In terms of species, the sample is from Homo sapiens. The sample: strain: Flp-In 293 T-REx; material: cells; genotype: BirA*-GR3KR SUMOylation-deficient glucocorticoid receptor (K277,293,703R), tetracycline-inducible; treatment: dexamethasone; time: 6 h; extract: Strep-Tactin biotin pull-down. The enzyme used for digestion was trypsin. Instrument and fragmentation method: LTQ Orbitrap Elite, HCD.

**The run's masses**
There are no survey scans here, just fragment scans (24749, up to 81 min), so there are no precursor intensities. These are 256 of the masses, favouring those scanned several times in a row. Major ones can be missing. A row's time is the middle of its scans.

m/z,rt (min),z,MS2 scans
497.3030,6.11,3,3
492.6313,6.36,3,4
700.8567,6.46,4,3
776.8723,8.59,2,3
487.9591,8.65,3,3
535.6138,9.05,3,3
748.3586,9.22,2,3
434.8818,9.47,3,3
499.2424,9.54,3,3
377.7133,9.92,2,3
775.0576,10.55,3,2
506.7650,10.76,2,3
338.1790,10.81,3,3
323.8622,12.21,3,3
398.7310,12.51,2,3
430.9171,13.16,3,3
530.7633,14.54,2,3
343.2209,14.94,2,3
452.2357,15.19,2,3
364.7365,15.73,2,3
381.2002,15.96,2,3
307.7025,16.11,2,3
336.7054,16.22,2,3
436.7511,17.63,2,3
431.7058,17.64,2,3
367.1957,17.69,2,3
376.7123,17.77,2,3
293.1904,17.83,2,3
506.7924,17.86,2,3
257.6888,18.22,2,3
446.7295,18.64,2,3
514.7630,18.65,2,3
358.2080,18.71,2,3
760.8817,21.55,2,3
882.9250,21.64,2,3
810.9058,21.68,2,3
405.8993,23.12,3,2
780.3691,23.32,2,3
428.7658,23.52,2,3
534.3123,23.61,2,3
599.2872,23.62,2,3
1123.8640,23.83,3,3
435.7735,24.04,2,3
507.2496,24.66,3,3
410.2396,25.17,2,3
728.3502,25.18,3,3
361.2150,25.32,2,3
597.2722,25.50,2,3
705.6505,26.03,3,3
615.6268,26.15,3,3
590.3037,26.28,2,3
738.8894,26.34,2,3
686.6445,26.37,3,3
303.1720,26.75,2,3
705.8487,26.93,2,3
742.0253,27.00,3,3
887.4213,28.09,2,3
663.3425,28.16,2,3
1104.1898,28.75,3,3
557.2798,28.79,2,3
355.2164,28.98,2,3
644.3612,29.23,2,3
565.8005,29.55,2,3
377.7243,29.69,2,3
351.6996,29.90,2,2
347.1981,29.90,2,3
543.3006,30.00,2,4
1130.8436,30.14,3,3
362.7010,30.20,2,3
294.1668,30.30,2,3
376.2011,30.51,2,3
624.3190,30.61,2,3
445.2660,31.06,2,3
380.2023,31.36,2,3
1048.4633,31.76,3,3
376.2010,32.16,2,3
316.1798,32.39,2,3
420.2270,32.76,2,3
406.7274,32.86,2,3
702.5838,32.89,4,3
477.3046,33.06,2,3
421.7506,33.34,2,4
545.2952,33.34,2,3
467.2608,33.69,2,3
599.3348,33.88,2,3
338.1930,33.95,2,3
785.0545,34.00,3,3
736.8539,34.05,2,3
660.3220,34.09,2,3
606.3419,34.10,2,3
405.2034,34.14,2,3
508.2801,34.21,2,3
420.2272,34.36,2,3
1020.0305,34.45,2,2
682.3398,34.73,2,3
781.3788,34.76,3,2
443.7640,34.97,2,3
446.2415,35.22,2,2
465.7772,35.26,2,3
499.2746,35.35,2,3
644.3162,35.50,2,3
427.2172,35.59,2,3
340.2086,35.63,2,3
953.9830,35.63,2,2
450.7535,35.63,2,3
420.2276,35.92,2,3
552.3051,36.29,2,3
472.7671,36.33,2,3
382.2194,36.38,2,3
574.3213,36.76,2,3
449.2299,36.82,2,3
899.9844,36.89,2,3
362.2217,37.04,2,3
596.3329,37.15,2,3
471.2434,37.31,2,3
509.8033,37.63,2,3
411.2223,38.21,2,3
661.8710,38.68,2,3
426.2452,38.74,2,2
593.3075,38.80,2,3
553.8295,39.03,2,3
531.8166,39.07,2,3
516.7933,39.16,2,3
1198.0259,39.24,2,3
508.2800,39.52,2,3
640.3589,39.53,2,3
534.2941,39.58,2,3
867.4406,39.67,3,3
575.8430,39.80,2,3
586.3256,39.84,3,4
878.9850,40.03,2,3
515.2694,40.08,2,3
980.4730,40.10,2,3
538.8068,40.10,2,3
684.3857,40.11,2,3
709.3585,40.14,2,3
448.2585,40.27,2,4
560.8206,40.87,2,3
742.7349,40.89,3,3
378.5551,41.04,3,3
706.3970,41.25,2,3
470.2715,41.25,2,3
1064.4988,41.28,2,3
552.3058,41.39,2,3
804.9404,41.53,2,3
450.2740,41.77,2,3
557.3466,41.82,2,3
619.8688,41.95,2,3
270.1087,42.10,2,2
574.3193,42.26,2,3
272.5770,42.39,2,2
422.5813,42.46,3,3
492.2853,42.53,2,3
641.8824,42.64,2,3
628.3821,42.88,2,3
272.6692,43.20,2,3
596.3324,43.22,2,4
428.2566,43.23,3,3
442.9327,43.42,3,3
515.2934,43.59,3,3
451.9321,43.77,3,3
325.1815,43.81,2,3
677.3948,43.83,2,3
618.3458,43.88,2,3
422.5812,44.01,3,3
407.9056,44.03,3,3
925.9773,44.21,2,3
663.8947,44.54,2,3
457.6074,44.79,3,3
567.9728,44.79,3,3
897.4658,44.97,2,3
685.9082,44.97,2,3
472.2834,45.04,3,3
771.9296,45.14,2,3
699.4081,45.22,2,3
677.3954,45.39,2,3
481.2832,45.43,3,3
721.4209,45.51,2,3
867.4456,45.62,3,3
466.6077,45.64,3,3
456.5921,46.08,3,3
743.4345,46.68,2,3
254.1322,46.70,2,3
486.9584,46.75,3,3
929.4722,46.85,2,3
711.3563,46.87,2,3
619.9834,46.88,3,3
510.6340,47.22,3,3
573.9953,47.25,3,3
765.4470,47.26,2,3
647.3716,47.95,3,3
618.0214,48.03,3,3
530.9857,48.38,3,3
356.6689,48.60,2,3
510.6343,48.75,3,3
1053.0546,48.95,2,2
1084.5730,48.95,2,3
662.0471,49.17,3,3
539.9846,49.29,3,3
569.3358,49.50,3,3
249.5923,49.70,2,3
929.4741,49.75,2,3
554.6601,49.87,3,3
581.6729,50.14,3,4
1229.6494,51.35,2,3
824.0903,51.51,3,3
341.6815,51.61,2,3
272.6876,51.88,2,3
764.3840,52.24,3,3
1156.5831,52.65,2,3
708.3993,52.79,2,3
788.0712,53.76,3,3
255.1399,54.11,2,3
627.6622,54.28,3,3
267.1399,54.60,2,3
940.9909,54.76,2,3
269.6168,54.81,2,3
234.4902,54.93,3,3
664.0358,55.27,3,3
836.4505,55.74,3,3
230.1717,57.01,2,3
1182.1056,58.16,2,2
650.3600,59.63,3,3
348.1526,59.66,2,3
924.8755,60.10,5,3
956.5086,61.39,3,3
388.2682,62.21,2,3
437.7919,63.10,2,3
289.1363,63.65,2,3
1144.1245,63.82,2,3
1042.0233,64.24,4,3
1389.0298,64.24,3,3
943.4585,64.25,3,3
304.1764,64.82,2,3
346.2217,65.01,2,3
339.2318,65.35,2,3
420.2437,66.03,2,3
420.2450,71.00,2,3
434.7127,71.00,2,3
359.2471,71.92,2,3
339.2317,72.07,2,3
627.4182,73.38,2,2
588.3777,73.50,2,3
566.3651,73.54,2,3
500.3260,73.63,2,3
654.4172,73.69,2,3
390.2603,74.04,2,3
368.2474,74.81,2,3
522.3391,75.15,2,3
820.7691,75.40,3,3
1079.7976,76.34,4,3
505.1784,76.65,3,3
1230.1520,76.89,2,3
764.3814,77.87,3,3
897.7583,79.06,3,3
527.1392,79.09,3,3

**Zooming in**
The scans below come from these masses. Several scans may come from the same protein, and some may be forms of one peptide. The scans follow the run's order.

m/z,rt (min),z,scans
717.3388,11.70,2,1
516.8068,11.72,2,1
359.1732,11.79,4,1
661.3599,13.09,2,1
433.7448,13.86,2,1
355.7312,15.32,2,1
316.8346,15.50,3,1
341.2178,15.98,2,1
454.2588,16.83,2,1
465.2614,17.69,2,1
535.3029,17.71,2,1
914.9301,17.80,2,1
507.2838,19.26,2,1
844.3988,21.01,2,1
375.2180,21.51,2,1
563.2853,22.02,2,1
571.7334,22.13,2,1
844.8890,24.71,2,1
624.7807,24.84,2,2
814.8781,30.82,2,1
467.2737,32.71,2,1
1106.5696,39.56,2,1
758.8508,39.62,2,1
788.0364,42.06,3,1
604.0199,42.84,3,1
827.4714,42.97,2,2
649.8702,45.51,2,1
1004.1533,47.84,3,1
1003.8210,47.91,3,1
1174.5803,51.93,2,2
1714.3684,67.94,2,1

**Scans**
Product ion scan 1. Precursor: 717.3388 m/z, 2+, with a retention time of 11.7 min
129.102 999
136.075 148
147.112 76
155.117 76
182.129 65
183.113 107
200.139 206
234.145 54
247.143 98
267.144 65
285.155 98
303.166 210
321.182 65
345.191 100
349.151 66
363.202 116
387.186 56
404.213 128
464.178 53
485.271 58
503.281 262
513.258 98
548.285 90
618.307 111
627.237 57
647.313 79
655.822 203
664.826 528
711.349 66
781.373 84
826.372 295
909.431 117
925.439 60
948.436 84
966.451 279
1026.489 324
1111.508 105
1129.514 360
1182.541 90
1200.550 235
Peptide call: no peptide assigned

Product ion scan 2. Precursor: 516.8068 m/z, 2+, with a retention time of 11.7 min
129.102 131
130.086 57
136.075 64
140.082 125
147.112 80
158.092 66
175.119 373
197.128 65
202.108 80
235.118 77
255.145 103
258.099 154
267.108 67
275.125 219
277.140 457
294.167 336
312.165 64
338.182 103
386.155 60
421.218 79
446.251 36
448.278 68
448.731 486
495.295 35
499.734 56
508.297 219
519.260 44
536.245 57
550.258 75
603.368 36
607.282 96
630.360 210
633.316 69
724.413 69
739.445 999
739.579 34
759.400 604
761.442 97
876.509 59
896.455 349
Peptide call: HRPVITGPR
Reliability: almost certain, 99%
Close rivals: -
Identified fragments: 158.092 = y_1-NH3, 175.119 = y_1, 197.128 = int(PV), 255.145 = y_2-NH3, 277.140 = b_2-NH3, 294.167 = b_2, 312.165 = y_3-NH3, 448.278 = y_8++, 508.297 = p-NH3++, 603.368 = b_5, 739.445 = y_7, 761.442 = b_7

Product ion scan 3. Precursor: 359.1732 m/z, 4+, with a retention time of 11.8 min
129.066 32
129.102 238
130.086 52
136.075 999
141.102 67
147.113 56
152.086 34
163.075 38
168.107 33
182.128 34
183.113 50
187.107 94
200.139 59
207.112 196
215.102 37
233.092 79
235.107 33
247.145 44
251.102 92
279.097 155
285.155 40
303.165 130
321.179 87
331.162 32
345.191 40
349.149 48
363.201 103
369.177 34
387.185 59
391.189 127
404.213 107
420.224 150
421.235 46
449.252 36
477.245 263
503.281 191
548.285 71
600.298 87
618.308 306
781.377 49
Peptide call: no reliable match

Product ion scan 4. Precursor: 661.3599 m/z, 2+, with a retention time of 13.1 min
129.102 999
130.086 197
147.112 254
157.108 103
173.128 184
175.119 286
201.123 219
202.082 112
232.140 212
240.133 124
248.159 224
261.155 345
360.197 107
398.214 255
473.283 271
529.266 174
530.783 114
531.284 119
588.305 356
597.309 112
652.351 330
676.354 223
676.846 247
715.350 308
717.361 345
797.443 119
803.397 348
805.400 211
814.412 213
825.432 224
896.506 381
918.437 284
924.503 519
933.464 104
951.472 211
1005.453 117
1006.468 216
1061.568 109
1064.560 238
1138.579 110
Peptide call: RHPASYLVHGGK
Reliability: highly likely, 90%
Close rivals: -
Identified fragments: 129.102 = y_1-H2O, 130.086 = y_1-NH3, 147.112 = y_1, 261.155 = y_3, 398.214 = y_4, 531.284 = b_9++, 588.305 = b_11++, 652.351 = p-H2O++, 797.443 = a_7, 825.432 = b_7, 896.506 = a_8, 924.503 = b_8, 1061.568 = b_9
Apparently also in the isolation window: LSNSDSQDIQGR, 2+, precursor 660.31. Ions: 175.119 = y_1, 201.123 = b_2, 232.140 = y_2, 360.197 = y_3, 473.283 = y_4, 803.397 = y_7, 1005.453 = y_9

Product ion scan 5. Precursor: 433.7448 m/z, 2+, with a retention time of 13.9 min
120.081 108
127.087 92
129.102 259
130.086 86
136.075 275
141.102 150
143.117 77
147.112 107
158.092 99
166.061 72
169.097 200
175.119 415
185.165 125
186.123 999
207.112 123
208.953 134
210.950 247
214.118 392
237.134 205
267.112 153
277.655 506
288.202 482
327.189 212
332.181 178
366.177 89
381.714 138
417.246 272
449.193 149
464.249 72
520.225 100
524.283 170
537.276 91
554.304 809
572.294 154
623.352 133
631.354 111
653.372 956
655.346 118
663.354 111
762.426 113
Peptide call: NVVHELR
Reliability: almost certain, 99%
Close rivals: -
Identified fragments: 158.092 = y_1-NH3, 175.119 = y_1, 186.123 = a_2, 214.118 = b_2, 237.134 = int(VH), 277.655 = y_4++, 288.202 = y_2, 327.189 = y_5++, 366.177 = int(VHE), 417.246 = y_3, 537.276 = y_4-NH3, 554.304 = y_4, 653.372 = y_5

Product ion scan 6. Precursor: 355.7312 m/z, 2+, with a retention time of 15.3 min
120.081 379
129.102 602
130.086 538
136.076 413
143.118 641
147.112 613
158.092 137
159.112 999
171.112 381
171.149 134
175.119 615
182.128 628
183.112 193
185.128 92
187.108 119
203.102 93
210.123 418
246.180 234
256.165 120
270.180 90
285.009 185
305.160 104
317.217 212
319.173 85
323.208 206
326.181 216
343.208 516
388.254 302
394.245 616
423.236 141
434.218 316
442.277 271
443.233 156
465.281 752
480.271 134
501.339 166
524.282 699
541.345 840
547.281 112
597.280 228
Peptide call: PKPAGLK
Reliability: more likely than not, 70%
Close rivals: -
Identified fragments: 129.102 = y_1-H2O, 130.086 = y_1-NH3, 147.112 = y_1, 317.217 = y_3, 323.208 = b_3, 388.254 = y_4, 394.245 = b_4

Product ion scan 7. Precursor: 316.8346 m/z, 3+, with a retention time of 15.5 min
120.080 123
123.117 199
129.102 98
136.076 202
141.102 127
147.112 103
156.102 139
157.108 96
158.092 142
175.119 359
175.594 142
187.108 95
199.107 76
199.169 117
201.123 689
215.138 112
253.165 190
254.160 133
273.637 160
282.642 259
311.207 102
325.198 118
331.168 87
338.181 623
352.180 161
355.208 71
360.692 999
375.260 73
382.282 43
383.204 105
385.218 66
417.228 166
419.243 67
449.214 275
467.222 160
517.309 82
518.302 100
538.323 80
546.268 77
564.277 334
Peptide call: DIRPEYR
Reliability: almost certain, 99%
Close rivals: -
Identified fragments: 136.076 = Y immonium, 157.108 = y_1-H2O, 158.092 = y_1-NH3, 175.119 = y_1, 201.123 = a_2, 254.160 = int(RP), 273.637 = y_4-H2O++, 282.642 = y_4++, 338.181 = y_2, 352.180 = y_5-NH3++, 360.692 = y_5++, 383.204 = int(RPE), 385.218 = b_3, 449.214 = y_3-H2O, 467.222 = y_3, 546.268 = y_4-H2O, 564.277 = y_4

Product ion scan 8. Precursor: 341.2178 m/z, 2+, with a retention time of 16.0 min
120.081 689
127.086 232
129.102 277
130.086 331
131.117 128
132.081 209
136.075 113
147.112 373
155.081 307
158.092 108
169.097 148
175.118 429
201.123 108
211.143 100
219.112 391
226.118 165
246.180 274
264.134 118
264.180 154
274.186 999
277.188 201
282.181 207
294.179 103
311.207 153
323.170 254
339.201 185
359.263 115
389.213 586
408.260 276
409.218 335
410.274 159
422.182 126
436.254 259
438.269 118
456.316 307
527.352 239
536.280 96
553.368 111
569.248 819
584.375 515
Peptide call: PGPALVK
Reliability: almost certain, 98%
Close rivals: -
Identified fragments: 127.086 = a_2, 129.102 = y_1-H2O, 130.086 = y_1-NH3, 147.112 = y_1, 155.081 = b_2, 226.118 = int(GPA), 246.180 = y_2, 264.180 = y_5++, 282.181 = int(PAL), 323.170 = b_4, 339.201 = int(GPAL), 359.263 = y_3, 408.260 = a_5, 436.254 = b_5, 527.352 = y_5, 584.375 = y_6

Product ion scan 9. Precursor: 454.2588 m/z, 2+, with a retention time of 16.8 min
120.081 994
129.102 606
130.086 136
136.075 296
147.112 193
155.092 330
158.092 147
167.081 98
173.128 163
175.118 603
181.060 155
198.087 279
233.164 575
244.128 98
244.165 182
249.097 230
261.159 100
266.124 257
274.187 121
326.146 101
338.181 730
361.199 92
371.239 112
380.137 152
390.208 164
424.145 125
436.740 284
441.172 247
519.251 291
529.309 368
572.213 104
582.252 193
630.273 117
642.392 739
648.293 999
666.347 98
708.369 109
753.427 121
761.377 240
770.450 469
Peptide call: HQLGPSLR
Reliability: almost certain, 99%
Close rivals: -
Identified fragments: 158.092 = y_1-NH3, 175.118 = y_1, 249.097 = b_2-NH3, 266.124 = b_2, 361.199 = b_3-H2O, 529.309 = y_5, 642.392 = y_6, 753.427 = y_7-NH3, 770.450 = y_7

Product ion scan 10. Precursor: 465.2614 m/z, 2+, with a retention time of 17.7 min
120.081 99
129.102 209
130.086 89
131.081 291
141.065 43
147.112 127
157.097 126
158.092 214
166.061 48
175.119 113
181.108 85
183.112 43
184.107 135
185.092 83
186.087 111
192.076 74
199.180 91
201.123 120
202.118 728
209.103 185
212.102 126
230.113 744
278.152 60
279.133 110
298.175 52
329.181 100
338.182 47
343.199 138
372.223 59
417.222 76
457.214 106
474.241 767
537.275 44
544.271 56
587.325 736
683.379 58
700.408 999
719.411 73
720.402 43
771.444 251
Peptide call: [Carbamidomethyl]-TALLGGGQR
Reliability: highly likely, 85%
Close rivals: -
Identified fragments: 131.081 = a_1, 158.092 = y_1-NH3, 175.119 = y_1, 186.087 = int(GQ), 202.118 = a_2, 212.102 = b_2-H2O, 230.113 = b_2, 343.199 = b_3, 417.222 = y_4, 457.214 = y_5-NH3, 474.241 = y_5, 587.325 = y_6, 683.379 = y_7-NH3, 700.408 = y_7, 771.444 = y_8

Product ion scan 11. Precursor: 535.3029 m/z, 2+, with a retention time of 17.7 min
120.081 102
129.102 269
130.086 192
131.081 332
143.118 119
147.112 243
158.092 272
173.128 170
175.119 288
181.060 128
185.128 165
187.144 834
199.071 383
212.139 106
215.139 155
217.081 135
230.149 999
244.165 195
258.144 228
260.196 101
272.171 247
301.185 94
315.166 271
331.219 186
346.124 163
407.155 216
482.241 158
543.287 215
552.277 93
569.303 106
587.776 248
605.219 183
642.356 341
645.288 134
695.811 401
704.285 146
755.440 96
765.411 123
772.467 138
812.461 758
Peptide call: [Carbamidomethyl]-TVGIVGNQPK
Reliability: about even, 55%
Close rivals: -
Identified fragments: 129.102 = y_1-H2O, 130.086 = y_1-NH3, 131.081 = a_1, 147.112 = y_1, 230.149 = a_2, 244.165 = y_2, 258.144 = b_2, 315.166 = b_3, 543.287 = y_5, 642.356 = y_6, 755.440 = y_7, 812.461 = y_8

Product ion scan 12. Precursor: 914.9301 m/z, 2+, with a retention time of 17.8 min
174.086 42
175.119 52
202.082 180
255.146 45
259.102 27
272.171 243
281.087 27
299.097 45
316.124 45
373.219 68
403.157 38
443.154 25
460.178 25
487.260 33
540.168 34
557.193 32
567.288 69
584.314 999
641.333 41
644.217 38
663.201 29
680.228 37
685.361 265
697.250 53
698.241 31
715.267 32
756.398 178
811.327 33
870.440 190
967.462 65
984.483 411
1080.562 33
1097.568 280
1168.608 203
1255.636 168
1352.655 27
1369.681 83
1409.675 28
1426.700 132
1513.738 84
Peptide call: NSNSGNSALNNATPNTPR
Reliability: almost certain, 99%
Close rivals: -
Identified fragments: 174.086 = a_2, 175.119 = y_1, 202.082 = b_2, 255.146 = y_2-NH3, 259.102 = int(NSG), 272.171 = y_2, 299.097 = b_3-NH3, 316.124 = b_3, 373.219 = y_3, 403.157 = b_4, 443.154 = b_5-NH3, 460.178 = b_5, 487.260 = y_4, 557.193 = b_6-NH3, 567.288 = y_5-NH3, 584.314 = y_5, 685.361 = y_6, 715.267 = b_8-NH3, 756.398 = y_7, 870.440 = y_8, 967.462 = y_9-NH3, 984.483 = y_9, 1097.568 = y_10, 1168.608 = y_11, 1255.636 = y_12, 1352.655 = y_13-NH3, 1369.681 = y_13, 1409.675 = y_14-NH3, 1426.700 = y_14, 1513.738 = y_15

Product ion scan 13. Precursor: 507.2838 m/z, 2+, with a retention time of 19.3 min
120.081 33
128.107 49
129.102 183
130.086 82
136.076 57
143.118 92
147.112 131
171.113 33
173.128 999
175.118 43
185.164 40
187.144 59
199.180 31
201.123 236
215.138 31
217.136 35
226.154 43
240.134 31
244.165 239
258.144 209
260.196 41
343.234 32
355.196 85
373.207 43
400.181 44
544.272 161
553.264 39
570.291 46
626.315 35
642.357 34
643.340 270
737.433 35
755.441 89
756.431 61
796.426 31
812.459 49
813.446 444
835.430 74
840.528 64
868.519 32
Peptide call: TVGIVGNQ[Deamidated]PK
Reliability: highly likely, 90%
Close rivals: TVGIVGN[Deamidated]QPK (less likely, 5%)
Same sequence; the site is what is uncertain.
Identified fragments (best match): 129.102 = y_1-H2O, 130.086 = y_1-NH3, 143.118 = int(GI-CO), 147.112 = y_1, 171.113 = int(GI), 173.128 = a_2, 201.123 = b_2, 226.154 = y_2-H2O, 240.134 = b_3-H2O, 244.165 = y_2, 258.144 = b_3, 355.196 = y_3-H2O, 373.207 = y_3, 400.181 = int(VGNQ[Deamidated]), 544.272 = y_5, 626.315 = y_6-NH3, 643.340 = y_6, 796.426 = y_8-NH3, 813.446 = y_8

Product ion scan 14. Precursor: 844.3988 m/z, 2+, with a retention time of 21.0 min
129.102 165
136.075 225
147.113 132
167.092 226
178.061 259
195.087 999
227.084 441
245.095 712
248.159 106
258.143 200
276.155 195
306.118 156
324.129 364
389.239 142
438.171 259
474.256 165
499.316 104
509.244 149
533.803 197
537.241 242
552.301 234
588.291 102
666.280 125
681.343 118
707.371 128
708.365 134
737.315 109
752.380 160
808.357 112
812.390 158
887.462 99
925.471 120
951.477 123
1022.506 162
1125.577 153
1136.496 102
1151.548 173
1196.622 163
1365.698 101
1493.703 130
Peptide call: GHENVEAAQAEYIEK
Reliability: almost certain, 99%
Close rivals: -
Identified fragments: 129.102 = y_1-H2O, 136.075 = Y immonium, 147.113 = y_1, 167.092 = a_2, 195.087 = b_2, 258.143 = y_2-H2O, 276.155 = y_2, 306.118 = b_3-H2O, 324.129 = b_3, 389.239 = y_3, 438.171 = b_4, 509.244 = a_5, 537.241 = b_5, 552.301 = y_4, 666.280 = b_6, 681.343 = y_5, 737.315 = b_7, 752.380 = y_6, 808.357 = b_8, 951.477 = y_8, 1022.506 = y_9, 1136.496 = b_11, 1151.548 = y_10, 1493.703 = y_13

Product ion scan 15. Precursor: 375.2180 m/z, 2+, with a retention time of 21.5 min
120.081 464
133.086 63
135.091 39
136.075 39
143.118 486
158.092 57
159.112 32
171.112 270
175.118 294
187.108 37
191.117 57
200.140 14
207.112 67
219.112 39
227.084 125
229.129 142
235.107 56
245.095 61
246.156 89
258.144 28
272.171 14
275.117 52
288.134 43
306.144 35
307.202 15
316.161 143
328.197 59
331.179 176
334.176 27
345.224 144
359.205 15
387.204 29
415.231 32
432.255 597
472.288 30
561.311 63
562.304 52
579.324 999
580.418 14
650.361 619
Peptide call: VAFSVAR
Reliability: almost certain, 99%
Close rivals: -
Identified fragments: 120.081 = F immonium, 143.118 = a_2, 158.092 = y_1-NH3, 159.112 = int(SV-CO), 171.112 = b_2, 175.118 = y_1, 187.108 = int(SV), 191.117 = int(AF-CO), 207.112 = int(FS-CO), 219.112 = int(AF), 229.129 = y_2-NH3, 235.107 = int(FS), 246.156 = y_2, 258.144 = int(SVA), 288.134 = int(AFS-H2O), 306.144 = int(AFS), 328.197 = y_3-NH3, 334.176 = int(FSV), 345.224 = y_3, 387.204 = b_4-H2O, 415.231 = y_4-NH3, 432.255 = y_4, 561.311 = y_5-H2O, 579.324 = y_5, 650.361 = y_6

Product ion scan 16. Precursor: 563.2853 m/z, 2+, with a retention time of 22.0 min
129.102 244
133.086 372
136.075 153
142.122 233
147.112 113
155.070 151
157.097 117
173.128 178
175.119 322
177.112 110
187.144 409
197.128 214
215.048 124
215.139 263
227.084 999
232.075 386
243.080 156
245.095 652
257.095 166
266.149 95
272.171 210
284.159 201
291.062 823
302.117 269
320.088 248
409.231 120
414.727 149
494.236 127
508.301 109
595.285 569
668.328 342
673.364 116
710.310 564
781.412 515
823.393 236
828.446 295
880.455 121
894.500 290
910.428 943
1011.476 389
Peptide call: AC[Carbamidomethyl]ILC[Carbamidomethyl]VHPR
Reliability: almost certain, 99%
Close rivals: -
Identified fragments: 175.119 = y_1, 232.075 = b_2, 272.171 = y_2, 409.231 = y_3, 508.301 = y_4, 668.328 = y_5, 781.412 = y_6, 894.500 = y_7
Apparently also in the isolation window: ITSLDTSTMR, 2+, precursor 562.78. Ions: 215.139 = b_2, 494.236 = y_4, 595.285 = y_5, 710.310 = y_6, 823.393 = y_7, 910.428 = y_8, 1011.476 = y_9

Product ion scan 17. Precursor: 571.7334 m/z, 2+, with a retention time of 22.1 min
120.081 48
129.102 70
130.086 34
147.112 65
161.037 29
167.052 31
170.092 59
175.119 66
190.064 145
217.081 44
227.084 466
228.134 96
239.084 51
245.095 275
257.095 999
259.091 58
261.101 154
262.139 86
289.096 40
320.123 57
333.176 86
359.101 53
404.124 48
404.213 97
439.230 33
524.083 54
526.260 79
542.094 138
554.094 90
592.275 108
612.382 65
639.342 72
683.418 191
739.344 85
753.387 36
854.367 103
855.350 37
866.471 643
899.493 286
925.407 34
Peptide call: [Carbamidomethyl]-C[Carbamidomethyl]ADFGMAADK
Reliability: more likely than not, 75%
Close rivals: -
Identified fragments: 120.081 = F immonium, 129.102 = y_1-H2O, 130.086 = y_1-NH3, 147.112 = y_1, 190.064 = a_1, 261.101 = a_2, 262.139 = y_2, 289.096 = b_2, 320.123 = int(DFG), 333.176 = y_3, 404.124 = b_3, 404.213 = y_4, 592.275 = y_6, 739.344 = y_7, 854.367 = y_8, 925.407 = y_9

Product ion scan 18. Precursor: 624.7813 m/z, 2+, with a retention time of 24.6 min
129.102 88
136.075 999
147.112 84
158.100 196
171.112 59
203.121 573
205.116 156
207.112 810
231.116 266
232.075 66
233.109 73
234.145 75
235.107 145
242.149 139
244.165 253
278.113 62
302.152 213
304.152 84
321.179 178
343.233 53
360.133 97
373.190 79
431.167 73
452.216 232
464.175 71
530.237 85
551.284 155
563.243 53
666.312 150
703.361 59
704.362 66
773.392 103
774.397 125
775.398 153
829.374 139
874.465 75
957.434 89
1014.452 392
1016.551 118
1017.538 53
Peptide call: AYGGAYDVMSSK
Reliability: almost certain, 99%
Close rivals: -
Identified fragments: 129.102 = y_1-H2O, 136.075 = Y immonium, 147.112 = y_1, 203.121 = int(VM-CO), 207.112 = a_2, 231.116 = int(VM), 234.145 = y_2, 235.107 = b_2, 278.113 = int(YGG), 304.152 = y_3-NH3, 321.179 = y_3, 452.216 = y_4, 551.284 = y_5, 666.312 = y_6, 829.374 = y_7, 957.434 = y_9, 1014.452 = y_10

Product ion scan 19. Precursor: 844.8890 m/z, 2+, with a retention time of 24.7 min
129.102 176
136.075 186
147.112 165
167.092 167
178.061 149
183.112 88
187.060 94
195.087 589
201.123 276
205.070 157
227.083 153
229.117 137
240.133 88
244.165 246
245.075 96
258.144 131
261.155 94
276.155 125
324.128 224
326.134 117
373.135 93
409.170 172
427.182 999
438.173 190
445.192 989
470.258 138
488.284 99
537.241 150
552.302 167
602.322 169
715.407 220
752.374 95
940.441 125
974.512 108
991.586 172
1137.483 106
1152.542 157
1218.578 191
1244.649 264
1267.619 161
Relative to scan 14, this peptide measures about 0.98 Da heavier. Recurring here: scan 14's b_2, b_3, b_4, b_5, y_1, y_2, y_4 and y_6. Moved by the same mass: scan 14's b_11 to 1137.483, y_10 to 1152.542.
Peptide call: GHENVEAAQ[Deamidated]AEYIEK
Reliability: highly likely, 95%
Close rivals: -
Identified fragments: 129.102 = y_1-H2O, 136.075 = Y immonium, 147.112 = y_1, 167.092 = a_2, 195.087 = b_2, 258.144 = y_2-H2O, 276.155 = y_2, 324.128 = b_3, 438.173 = b_4, 537.241 = b_5, 552.302 = y_4, 752.374 = y_6, 1137.483 = b_11, 1152.542 = y_10

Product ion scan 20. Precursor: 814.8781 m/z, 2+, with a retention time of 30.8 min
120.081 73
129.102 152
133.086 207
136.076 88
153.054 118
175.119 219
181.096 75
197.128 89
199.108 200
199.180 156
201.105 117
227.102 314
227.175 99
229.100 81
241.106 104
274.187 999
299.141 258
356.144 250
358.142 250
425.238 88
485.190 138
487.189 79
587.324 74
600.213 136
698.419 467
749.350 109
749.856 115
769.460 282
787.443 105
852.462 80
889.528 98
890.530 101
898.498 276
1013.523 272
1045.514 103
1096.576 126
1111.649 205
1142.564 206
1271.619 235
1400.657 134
Peptide call: MPEEEDEAPVLDVR
Reliability: almost certain, 99%
Close rivals: -
Identified fragments: 175.119 = y_1, 197.128 = int(PV), 199.108 = int(PE-CO), 201.105 = a_2, 227.102 = int(PE), 229.100 = b_2, 274.187 = y_2, 356.144 = int(PEE), 358.142 = b_3, 425.238 = int(PVLD), 485.190 = int(PEEE), 487.189 = b_4, 600.213 = int(PEEED), 698.419 = y_6, 749.350 = y_13++, 749.856 = y_13++ iso1, 769.460 = y_7, 898.498 = y_8, 1013.523 = y_9, 1142.564 = y_10, 1271.619 = y_11, 1400.657 = y_12

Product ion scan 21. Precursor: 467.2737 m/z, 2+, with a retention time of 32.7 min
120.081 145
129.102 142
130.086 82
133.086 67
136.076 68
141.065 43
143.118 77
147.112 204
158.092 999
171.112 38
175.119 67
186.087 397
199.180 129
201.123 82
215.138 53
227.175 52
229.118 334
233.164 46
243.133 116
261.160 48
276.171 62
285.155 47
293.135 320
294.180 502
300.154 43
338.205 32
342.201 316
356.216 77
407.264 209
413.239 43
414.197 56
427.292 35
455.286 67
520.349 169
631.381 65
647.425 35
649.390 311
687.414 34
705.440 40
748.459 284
Peptide call: [Carbamidomethyl]-GAVEIIFK
Reliability: more likely than not, 75%
Close rivals: -
Identified fragments: 120.081 = F immonium, 129.102 = y_1-H2O, 130.086 = y_1-NH3, 143.118 = int(AV-CO), 147.112 = y_1, 158.092 = a_2, 171.112 = int(AV), 186.087 = b_2, 199.180 = int(II-CO), 201.123 = int(VE-CO), 215.138 = int(EI-CO), 227.175 = int(II), 229.118 = int(VE), 233.164 = int(IF-CO), 243.133 = int(EI), 261.160 = int(IF), 276.171 = y_2-H2O, 285.155 = b_3, 294.180 = y_2, 300.154 = int(AVE), 338.205 = int(EII-H2O), 342.201 = int(VEI), 356.216 = int(EII), 407.264 = y_3, 413.239 = int(AVEI), 414.197 = b_4, 455.286 = int(VEII), 520.349 = y_4, 631.381 = y_5-H2O, 649.390 = y_5, 748.459 = y_6

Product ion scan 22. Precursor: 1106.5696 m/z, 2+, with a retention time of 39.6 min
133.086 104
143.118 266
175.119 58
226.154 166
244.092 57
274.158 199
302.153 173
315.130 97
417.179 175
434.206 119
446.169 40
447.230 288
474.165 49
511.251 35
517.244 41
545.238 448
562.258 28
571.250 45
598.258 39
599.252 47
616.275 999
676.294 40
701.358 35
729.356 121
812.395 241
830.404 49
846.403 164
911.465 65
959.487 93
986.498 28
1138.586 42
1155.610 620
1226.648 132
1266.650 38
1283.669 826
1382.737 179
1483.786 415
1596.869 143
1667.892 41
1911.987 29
Peptide call: [Carbamidomethyl]-IMDQAITVGAPVIGLNDSGGAR
Reliability: more likely than not, 70%
Close rivals: -
Identified fragments: 143.118 = a_1, 175.119 = y_1, 244.092 = int(DQ), 274.158 = a_2, 302.153 = b_2, 315.130 = int(DQA), 417.179 = b_3, 446.169 = int(MDQA), 447.230 = y_5, 517.244 = a_4, 545.238 = b_4, 562.258 = y_6, 598.258 = b_5-H2O, 599.252 = b_5-NH3, 616.275 = b_5, 676.294 = y_7, 729.356 = b_6, 812.395 = b_7-H2O, 830.404 = b_7, 846.403 = y_9, 911.465 = b_8-H2O, 959.487 = y_10, 986.498 = b_9, 1138.586 = y_12-NH3, 1155.610 = y_12, 1226.648 = y_13, 1266.650 = y_14-NH3, 1283.669 = y_14, 1382.737 = y_15, 1483.786 = y_16, 1596.869 = y_17, 1667.892 = y_18

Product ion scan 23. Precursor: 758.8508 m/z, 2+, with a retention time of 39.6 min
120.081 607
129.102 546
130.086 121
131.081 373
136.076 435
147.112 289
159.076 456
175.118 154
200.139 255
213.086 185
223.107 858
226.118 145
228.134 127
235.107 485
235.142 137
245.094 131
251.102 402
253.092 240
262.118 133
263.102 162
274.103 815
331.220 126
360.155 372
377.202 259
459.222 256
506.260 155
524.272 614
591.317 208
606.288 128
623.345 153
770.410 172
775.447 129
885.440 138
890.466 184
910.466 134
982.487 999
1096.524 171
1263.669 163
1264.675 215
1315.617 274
Peptide call: SADFNPDFVFTEK
Reliability: almost certain, 99%
Close rivals: -
Identified fragments: 120.081 = F immonium, 129.102 = y_1-H2O, 130.086 = y_1-NH3, 131.081 = a_2, 147.112 = y_1, 159.076 = b_2, 213.086 = int(PD), 235.107 = int(DF-CO), 262.118 = int(FN), 263.102 = int(DF), 274.103 = b_3, 360.155 = int(PDF), 377.202 = y_3, 459.222 = int(PDFV), 506.260 = y_4-H2O, 524.272 = y_4, 606.288 = int(PDFVF), 623.345 = y_5, 770.410 = y_6, 885.440 = y_7, 982.487 = y_8, 1096.524 = y_9

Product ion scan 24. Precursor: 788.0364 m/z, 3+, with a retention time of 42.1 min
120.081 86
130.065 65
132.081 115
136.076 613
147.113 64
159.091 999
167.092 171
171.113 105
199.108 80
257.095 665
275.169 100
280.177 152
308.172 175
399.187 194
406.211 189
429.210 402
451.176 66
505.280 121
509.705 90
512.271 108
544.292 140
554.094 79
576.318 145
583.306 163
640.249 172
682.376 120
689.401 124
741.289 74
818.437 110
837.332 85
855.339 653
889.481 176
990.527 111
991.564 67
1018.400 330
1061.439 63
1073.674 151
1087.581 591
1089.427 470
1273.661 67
Peptide call: [Carbamidomethyl]-HLC[Carbamidomethyl]GDTNYAWPTAEIAVMGAK
Reliability: about even, 55%
Close rivals: H[Carbamidomethyl]LC[Carbamidomethyl]GDTNYAWPTAEIAVMGAK (less likely, 15%)
Same sequence; the site is what is uncertain.
Identified fragments (best match): 136.076 = Y immonium, 147.113 = y_1, 159.091 = W immonium, 167.092 = a_1, 171.113 = int(AV), 199.108 = int(PT), 275.169 = y_3, 280.177 = a_2, 308.172 = b_2, 399.187 = int(PTAE), 406.211 = y_4, 505.280 = y_5, 509.705 = b_8++, 512.271 = int(PTAEI), 544.292 = y_11++, 576.318 = y_6, 583.306 = int(PTAEIA), 640.249 = b_5, 689.401 = y_7, 741.289 = b_6, 818.437 = y_8, 837.332 = b_7-H2O, 855.339 = b_7, 889.481 = y_9, 990.527 = y_10, 1018.400 = b_8, 1061.439 = a_9, 1087.581 = y_11, 1089.427 = b_9, 1273.661 = y_12

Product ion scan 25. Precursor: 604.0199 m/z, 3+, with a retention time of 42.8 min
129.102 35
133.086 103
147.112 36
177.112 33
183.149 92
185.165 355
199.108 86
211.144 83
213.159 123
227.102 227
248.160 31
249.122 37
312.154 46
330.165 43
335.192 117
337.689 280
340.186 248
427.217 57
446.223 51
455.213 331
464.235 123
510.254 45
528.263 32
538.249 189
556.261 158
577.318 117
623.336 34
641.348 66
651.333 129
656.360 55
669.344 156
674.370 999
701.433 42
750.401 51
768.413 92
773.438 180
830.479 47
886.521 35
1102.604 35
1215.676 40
Peptide call: RLVPELDTIVPLESTK
Reliability: highly likely, 90%
Close rivals: -
Identified fragments: 129.102 = y_1-H2O, 147.112 = y_1, 183.149 = int(PL-CO), 185.165 = int(LV-CO), 199.108 = int(PE-CO), 211.144 = int(PL), 213.159 = int(LV), 227.102 = int(PE), 248.160 = y_2, 312.154 = int(LDT-H2O), 330.165 = int(LDT), 335.192 = y_3, 337.689 = y_6++, 340.186 = int(PEL), 427.217 = int(PLES), 446.223 = y_4-H2O, 455.213 = int(PELD), 464.235 = y_4, 528.263 = int(PLEST), 556.261 = int(PELDT), 577.318 = y_5, 656.360 = y_6-H2O, 669.344 = int(PELDTI), 674.370 = y_6, 773.438 = y_7, 886.521 = y_8, 1102.604 = y_10, 1215.676 = y_11

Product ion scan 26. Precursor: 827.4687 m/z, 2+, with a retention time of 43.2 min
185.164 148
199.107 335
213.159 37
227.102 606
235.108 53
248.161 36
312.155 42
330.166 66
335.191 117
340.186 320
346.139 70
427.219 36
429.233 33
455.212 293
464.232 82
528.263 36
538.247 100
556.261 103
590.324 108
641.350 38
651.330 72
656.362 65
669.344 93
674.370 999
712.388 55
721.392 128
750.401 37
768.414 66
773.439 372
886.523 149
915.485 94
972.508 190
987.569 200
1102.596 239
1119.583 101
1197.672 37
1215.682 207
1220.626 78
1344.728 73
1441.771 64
Relative to scan 25, the neutral mass is about 156.12 Da lighter. Shared peaks include scan 25's y_2, y_3, y_4, y_6, y_7, y_8, y_10 and y_11.
Peptide call: LVPELDTIVPLESTK
Reliability: almost certain, 99%
Close rivals: -
Identified fragments: 185.164 = a_2, 199.107 = int(PE-CO), 213.159 = b_2, 227.102 = int(PE), 248.161 = y_2, 312.155 = int(LDT-H2O), 330.166 = int(LDT), 335.191 = y_3, 340.186 = int(PEL), 427.219 = int(PLES), 429.233 = int(DTIV), 455.212 = int(PELD), 464.232 = y_4, 528.263 = int(PLEST), 556.261 = int(PELDT), 656.362 = y_6-H2O, 669.344 = int(PELDTI), 674.370 = y_6, 712.388 = y_13-H2O++, 721.392 = y_13++, 750.401 = b_7-H2O, 768.414 = b_7, 773.439 = y_7, 886.523 = y_8, 987.569 = y_9, 1102.596 = y_10, 1197.672 = y_11-H2O, 1215.682 = y_11, 1344.728 = y_12, 1441.771 = y_13
Apparently also in the isolation window: DFTATFGPLDSLNTR, 2+, precursor 827.91. Ions: 590.324 = y_5, 915.485 = y_8, 972.508 = y_9, 1119.583 = y_10, 1220.626 = y_11

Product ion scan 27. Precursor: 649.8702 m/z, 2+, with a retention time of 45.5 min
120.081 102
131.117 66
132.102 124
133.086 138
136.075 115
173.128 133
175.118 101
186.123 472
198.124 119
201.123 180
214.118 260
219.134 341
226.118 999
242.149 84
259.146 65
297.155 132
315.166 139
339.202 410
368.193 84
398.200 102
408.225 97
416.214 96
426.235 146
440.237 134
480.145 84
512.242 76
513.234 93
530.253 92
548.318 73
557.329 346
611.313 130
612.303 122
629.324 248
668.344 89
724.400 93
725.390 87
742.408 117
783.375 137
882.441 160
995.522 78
Peptide call: NVTASGVIPQISL
Reliability: almost certain, 99%
Close rivals: -
Identified fragments: 132.102 = y_1, 186.123 = a_2, 198.124 = int(PQ-CO), 201.123 = y_2-H2O, 214.118 = b_2, 219.134 = y_2, 226.118 = int(PQ), 242.149 = int(QI), 297.155 = b_3-H2O, 315.166 = b_3, 339.202 = int(IPQ), 368.193 = b_4-H2O, 426.235 = int(PQIS), 512.242 = b_6-H2O, 513.234 = b_6-NH3, 530.253 = b_6, 557.329 = y_5, 611.313 = b_7-H2O, 612.303 = b_7-NH3, 629.324 = b_7, 724.400 = b_8-H2O, 742.408 = b_8

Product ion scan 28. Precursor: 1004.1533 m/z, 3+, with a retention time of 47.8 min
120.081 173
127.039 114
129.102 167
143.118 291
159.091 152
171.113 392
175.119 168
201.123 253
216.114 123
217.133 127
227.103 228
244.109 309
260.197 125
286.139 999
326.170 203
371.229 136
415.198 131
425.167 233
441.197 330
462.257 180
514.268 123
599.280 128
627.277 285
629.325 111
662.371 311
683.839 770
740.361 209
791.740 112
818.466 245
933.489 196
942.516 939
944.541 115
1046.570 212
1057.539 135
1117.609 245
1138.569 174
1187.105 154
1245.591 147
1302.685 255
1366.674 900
Peptide call: GLDIPEVDWIVQ[Deamidated]YDPPDDPKEYIHR
Reliability: about even, 45%
Close rivals: GLDIPEVDWIVQYDPPDDPKEYIHR with an M+1 precursor (about even, 40%)
The extra dalton could be deamidation or an isotope peak.
Identified fragments (best match): 143.118 = a_2, 159.091 = W immonium, 171.113 = b_2, 175.119 = y_1, 227.103 = int(PE), 286.139 = b_3, 326.170 = int(DIP), 415.198 = int(DWI), 425.167 = int(DPPD), 441.197 = int(PEVD), 514.268 = int(VDWI), 627.277 = int(PEVDW), 683.839 = y_11++, 740.361 = int(PEVDWI), 942.516 = y_7, 1057.539 = y_8, 1138.569 = b_10, 1366.674 = b_12

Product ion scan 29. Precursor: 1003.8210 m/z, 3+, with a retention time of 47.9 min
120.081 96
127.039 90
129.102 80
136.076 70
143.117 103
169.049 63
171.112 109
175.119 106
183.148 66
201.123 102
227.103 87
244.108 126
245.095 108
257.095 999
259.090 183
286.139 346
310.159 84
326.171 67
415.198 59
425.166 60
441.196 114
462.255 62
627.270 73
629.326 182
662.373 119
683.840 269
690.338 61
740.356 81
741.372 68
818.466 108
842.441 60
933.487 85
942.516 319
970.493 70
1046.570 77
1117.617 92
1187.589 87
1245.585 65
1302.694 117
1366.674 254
Peptide call: GLDIPEVDWIVQYDPPDDPKEYIHR
Reliability: about even, 60%
Close rivals: -
Identified fragments: 136.076 = Y immonium, 143.117 = a_2, 171.112 = b_2, 175.119 = y_1, 286.139 = b_3, 326.171 = int(DIP), 415.198 = int(DWI), 425.166 = int(DPPD), 441.196 = int(PEVD), 683.840 = y_11++, 740.356 = int(PEVDWI), 942.516 = y_7, 1366.674 = y_11

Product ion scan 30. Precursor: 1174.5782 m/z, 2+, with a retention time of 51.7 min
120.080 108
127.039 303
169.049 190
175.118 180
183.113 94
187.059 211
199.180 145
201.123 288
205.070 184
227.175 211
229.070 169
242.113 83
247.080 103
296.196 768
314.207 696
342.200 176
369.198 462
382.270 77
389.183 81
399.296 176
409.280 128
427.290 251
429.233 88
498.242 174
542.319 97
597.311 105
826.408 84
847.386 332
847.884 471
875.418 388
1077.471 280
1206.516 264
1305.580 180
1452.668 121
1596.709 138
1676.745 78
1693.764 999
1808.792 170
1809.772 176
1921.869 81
Peptide call: ISLLLDPGSFVESDMFVEH[Carbamidomethyl]R
Reliability: highly likely, 90%
Close rivals: -
Identified fragments: 120.080 = F immonium, 175.118 = y_1, 183.113 = b_2-H2O, 199.180 = int(LL-CO), 201.123 = b_2, 227.175 = int(LL), 242.113 = int(PGS), 296.196 = b_3-H2O, 314.207 = b_3, 342.200 = int(LLD), 369.198 = y_2, 389.183 = int(PGSF), 399.296 = a_4, 409.280 = b_4-H2O, 427.290 = b_4, 498.242 = y_3, 597.311 = y_4, 847.386 = y_14++, 847.884 = y_14++ iso1, 875.418 = y_6, 1077.471 = y_8, 1206.516 = y_9, 1305.580 = y_10, 1452.668 = y_11, 1596.709 = y_13, 1676.745 = y_14-NH3, 1693.764 = y_14, 1808.792 = y_15, 1921.869 = y_16

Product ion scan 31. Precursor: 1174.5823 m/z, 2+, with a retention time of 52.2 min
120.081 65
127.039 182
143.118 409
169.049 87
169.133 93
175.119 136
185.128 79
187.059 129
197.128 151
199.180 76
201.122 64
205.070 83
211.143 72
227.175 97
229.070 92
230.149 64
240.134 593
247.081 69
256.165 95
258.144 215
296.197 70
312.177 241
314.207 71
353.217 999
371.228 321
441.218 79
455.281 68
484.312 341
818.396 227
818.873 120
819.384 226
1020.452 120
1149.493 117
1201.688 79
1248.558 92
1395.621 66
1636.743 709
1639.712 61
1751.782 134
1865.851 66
Peptide call: [Carbamidomethyl]-ISLLLDPGSFVESDMFVEHR
Reliability: more likely than not, 70%
Close rivals: -
Identified fragments: 120.081 = F immonium, 143.118 = a_1, 175.119 = y_1, 199.180 = int(LL-CO), 201.122 = int(SL), 227.175 = int(LL), 230.149 = a_2, 240.134 = b_2-H2O, 258.144 = b_2, 296.197 = int(SLL-H2O), 312.177 = y_2, 314.207 = int(SLL), 353.217 = b_3-H2O, 371.228 = b_3, 441.218 = y_3, 484.312 = b_4, 818.396 = y_6, 818.873 = y_14++, 1020.452 = y_8, 1149.493 = y_9, 1248.558 = y_10, 1395.621 = y_11, 1636.743 = y_14, 1751.782 = y_15

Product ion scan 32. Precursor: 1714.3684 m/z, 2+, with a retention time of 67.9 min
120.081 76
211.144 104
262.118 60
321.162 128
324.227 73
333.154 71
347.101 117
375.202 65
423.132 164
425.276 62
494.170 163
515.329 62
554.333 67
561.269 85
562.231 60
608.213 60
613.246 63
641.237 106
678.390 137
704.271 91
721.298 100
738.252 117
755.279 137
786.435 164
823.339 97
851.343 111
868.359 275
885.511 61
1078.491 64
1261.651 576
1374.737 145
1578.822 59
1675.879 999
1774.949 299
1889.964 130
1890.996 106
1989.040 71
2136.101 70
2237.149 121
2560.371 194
Peptide call: FC[Carbamidomethyl]DAFNIPLITFVDVPGFLPGTAQEYGGIIR
Reliability: almost certain, 99%
Close rivals: -
Identified fragments: 120.081 = F immonium, 211.144 = int(IP), 262.118 = int(FN), 324.227 = int(IPL), 333.154 = int(AFN), 347.101 = int(C[Carbamidomethyl]DA), 375.202 = int(FNI), 423.132 = b_3, 425.276 = int(PLIT), 494.170 = b_4, 515.329 = y_5, 613.246 = a_5, 641.237 = b_5, 678.390 = y_6, 738.252 = b_6-NH3, 755.279 = b_6, 851.343 = b_7-NH3, 868.359 = b_7, 1078.491 = b_9, 1261.651 = y_12, 1374.737 = y_13, 1578.822 = y_15, 1675.879 = y_16, 1774.949 = y_17, 1889.964 = y_18, 1989.040 = y_19, 2136.101 = y_20, 2237.149 = y_21, 2560.371 = y_24

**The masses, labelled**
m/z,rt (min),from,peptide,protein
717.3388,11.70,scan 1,not assigned,-
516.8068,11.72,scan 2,HRPVITGPR,NFIA
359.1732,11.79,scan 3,not assigned,-
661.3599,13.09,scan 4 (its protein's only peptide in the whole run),RHPASYLVHGGK,PHF8 (rests on one peptide)
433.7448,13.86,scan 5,NVVHELR,DYNC1H1
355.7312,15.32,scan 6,PKPAGLK (uncertain),"MAP1B, if the peptide is right"
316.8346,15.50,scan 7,DIRPEYR,NFIA
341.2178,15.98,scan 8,PGPALVK,MRTFB (or a close relative)
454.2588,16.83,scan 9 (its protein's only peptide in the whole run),HQLGPSLR,KDM2B (rests on one peptide)
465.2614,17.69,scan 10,[Carbamidomethyl]-TALLGGGQR,PCCB
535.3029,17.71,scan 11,[Carbamidomethyl]-TVGIVGNQPK (uncertain),"PCCB, if the peptide is right"
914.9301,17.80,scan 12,NSNSGNSALNNATPNTPR,MRTFB
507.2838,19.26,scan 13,TVGIVGNQ[Deamidated]PK (site uncertain),PCCB
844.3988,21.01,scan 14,GHENVEAAQAEYIEK,PCCB
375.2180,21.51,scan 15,VAFSVAR,RPL3
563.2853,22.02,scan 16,AC[Carbamidomethyl]ILC[Carbamidomethyl]VHPR,PDCD11
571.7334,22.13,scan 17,[Carbamidomethyl]-C[Carbamidomethyl]ADFGMAADK (uncertain),"PCCB, if the peptide is right"
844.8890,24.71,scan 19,GHENVEAAQ[Deamidated]AEYIEK,PCCB
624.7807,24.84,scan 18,AYGGAYDVMSSK,PCCB
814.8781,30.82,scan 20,MPEEEDEAPVLDVR,RCOR1
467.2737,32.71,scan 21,[Carbamidomethyl]-GAVEIIFK (uncertain),"PCCB, if the peptide is right"
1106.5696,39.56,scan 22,[Carbamidomethyl]-IMDQAITVGAPVIGLNDSGGAR (uncertain),"PCCB, if the peptide is right"
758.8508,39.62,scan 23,SADFNPDFVFTEK,DDX27
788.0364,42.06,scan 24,[Carbamidomethyl]-HLC[Carbamidomethyl]GDTNYAWPTAEIAVMGAK (uncertain),"PCCB, if the peptide is right"
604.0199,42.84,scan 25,RLVPELDTIVPLESTK,PCCB
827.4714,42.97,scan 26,LVPELDTIVPLESTK,PCCB
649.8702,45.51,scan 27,NVTASGVIPQISL,PCCB
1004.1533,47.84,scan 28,GLDIPEVDWIVQ[Deamidated]YDPPDDPKEYIHR (uncertain),DDX18
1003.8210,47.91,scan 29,GLDIPEVDWIVQYDPPDDPKEYIHR (uncertain),"DDX18, if the peptide is right"
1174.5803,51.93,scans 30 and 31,ISLLLDPGSFVESDMFVEH[Carbamidomethyl]R,PCCB
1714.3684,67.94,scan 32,FC[Carbamidomethyl]DAFNIPLITFVDVPGFLPGTAQEYGGIIR,PCCB

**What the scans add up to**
- Scans 2 and 7: 2 peptides of Nuclear factor 1 A-type (NFIA, Q12857). These scans cover residues 82-88 and 350-358 of its 509 residues.
- Scans 8 and 12: 2 peptides of Myocardin-related transcription factor B (MRTFB, Q9ULH7). These scans cover residues 260-266 and 355-372 of its 1088 residues. 1 of the peptides could also come from a close relative.
- Scans 10, 13, 14, 18, 19, 25, 26, 27, 30 and 32: 9 peptides of Propionyl-CoA carboxylase beta chain, mitochondrial (PCCB, P05166). These scans cover residues 45-53, 70-89, 183-195, 297-312, 351-360, 380-410, 434-445 and 475-489 of its 539 residues. Scans 11, 17, 21, 22, 24 and 31 may belong here too.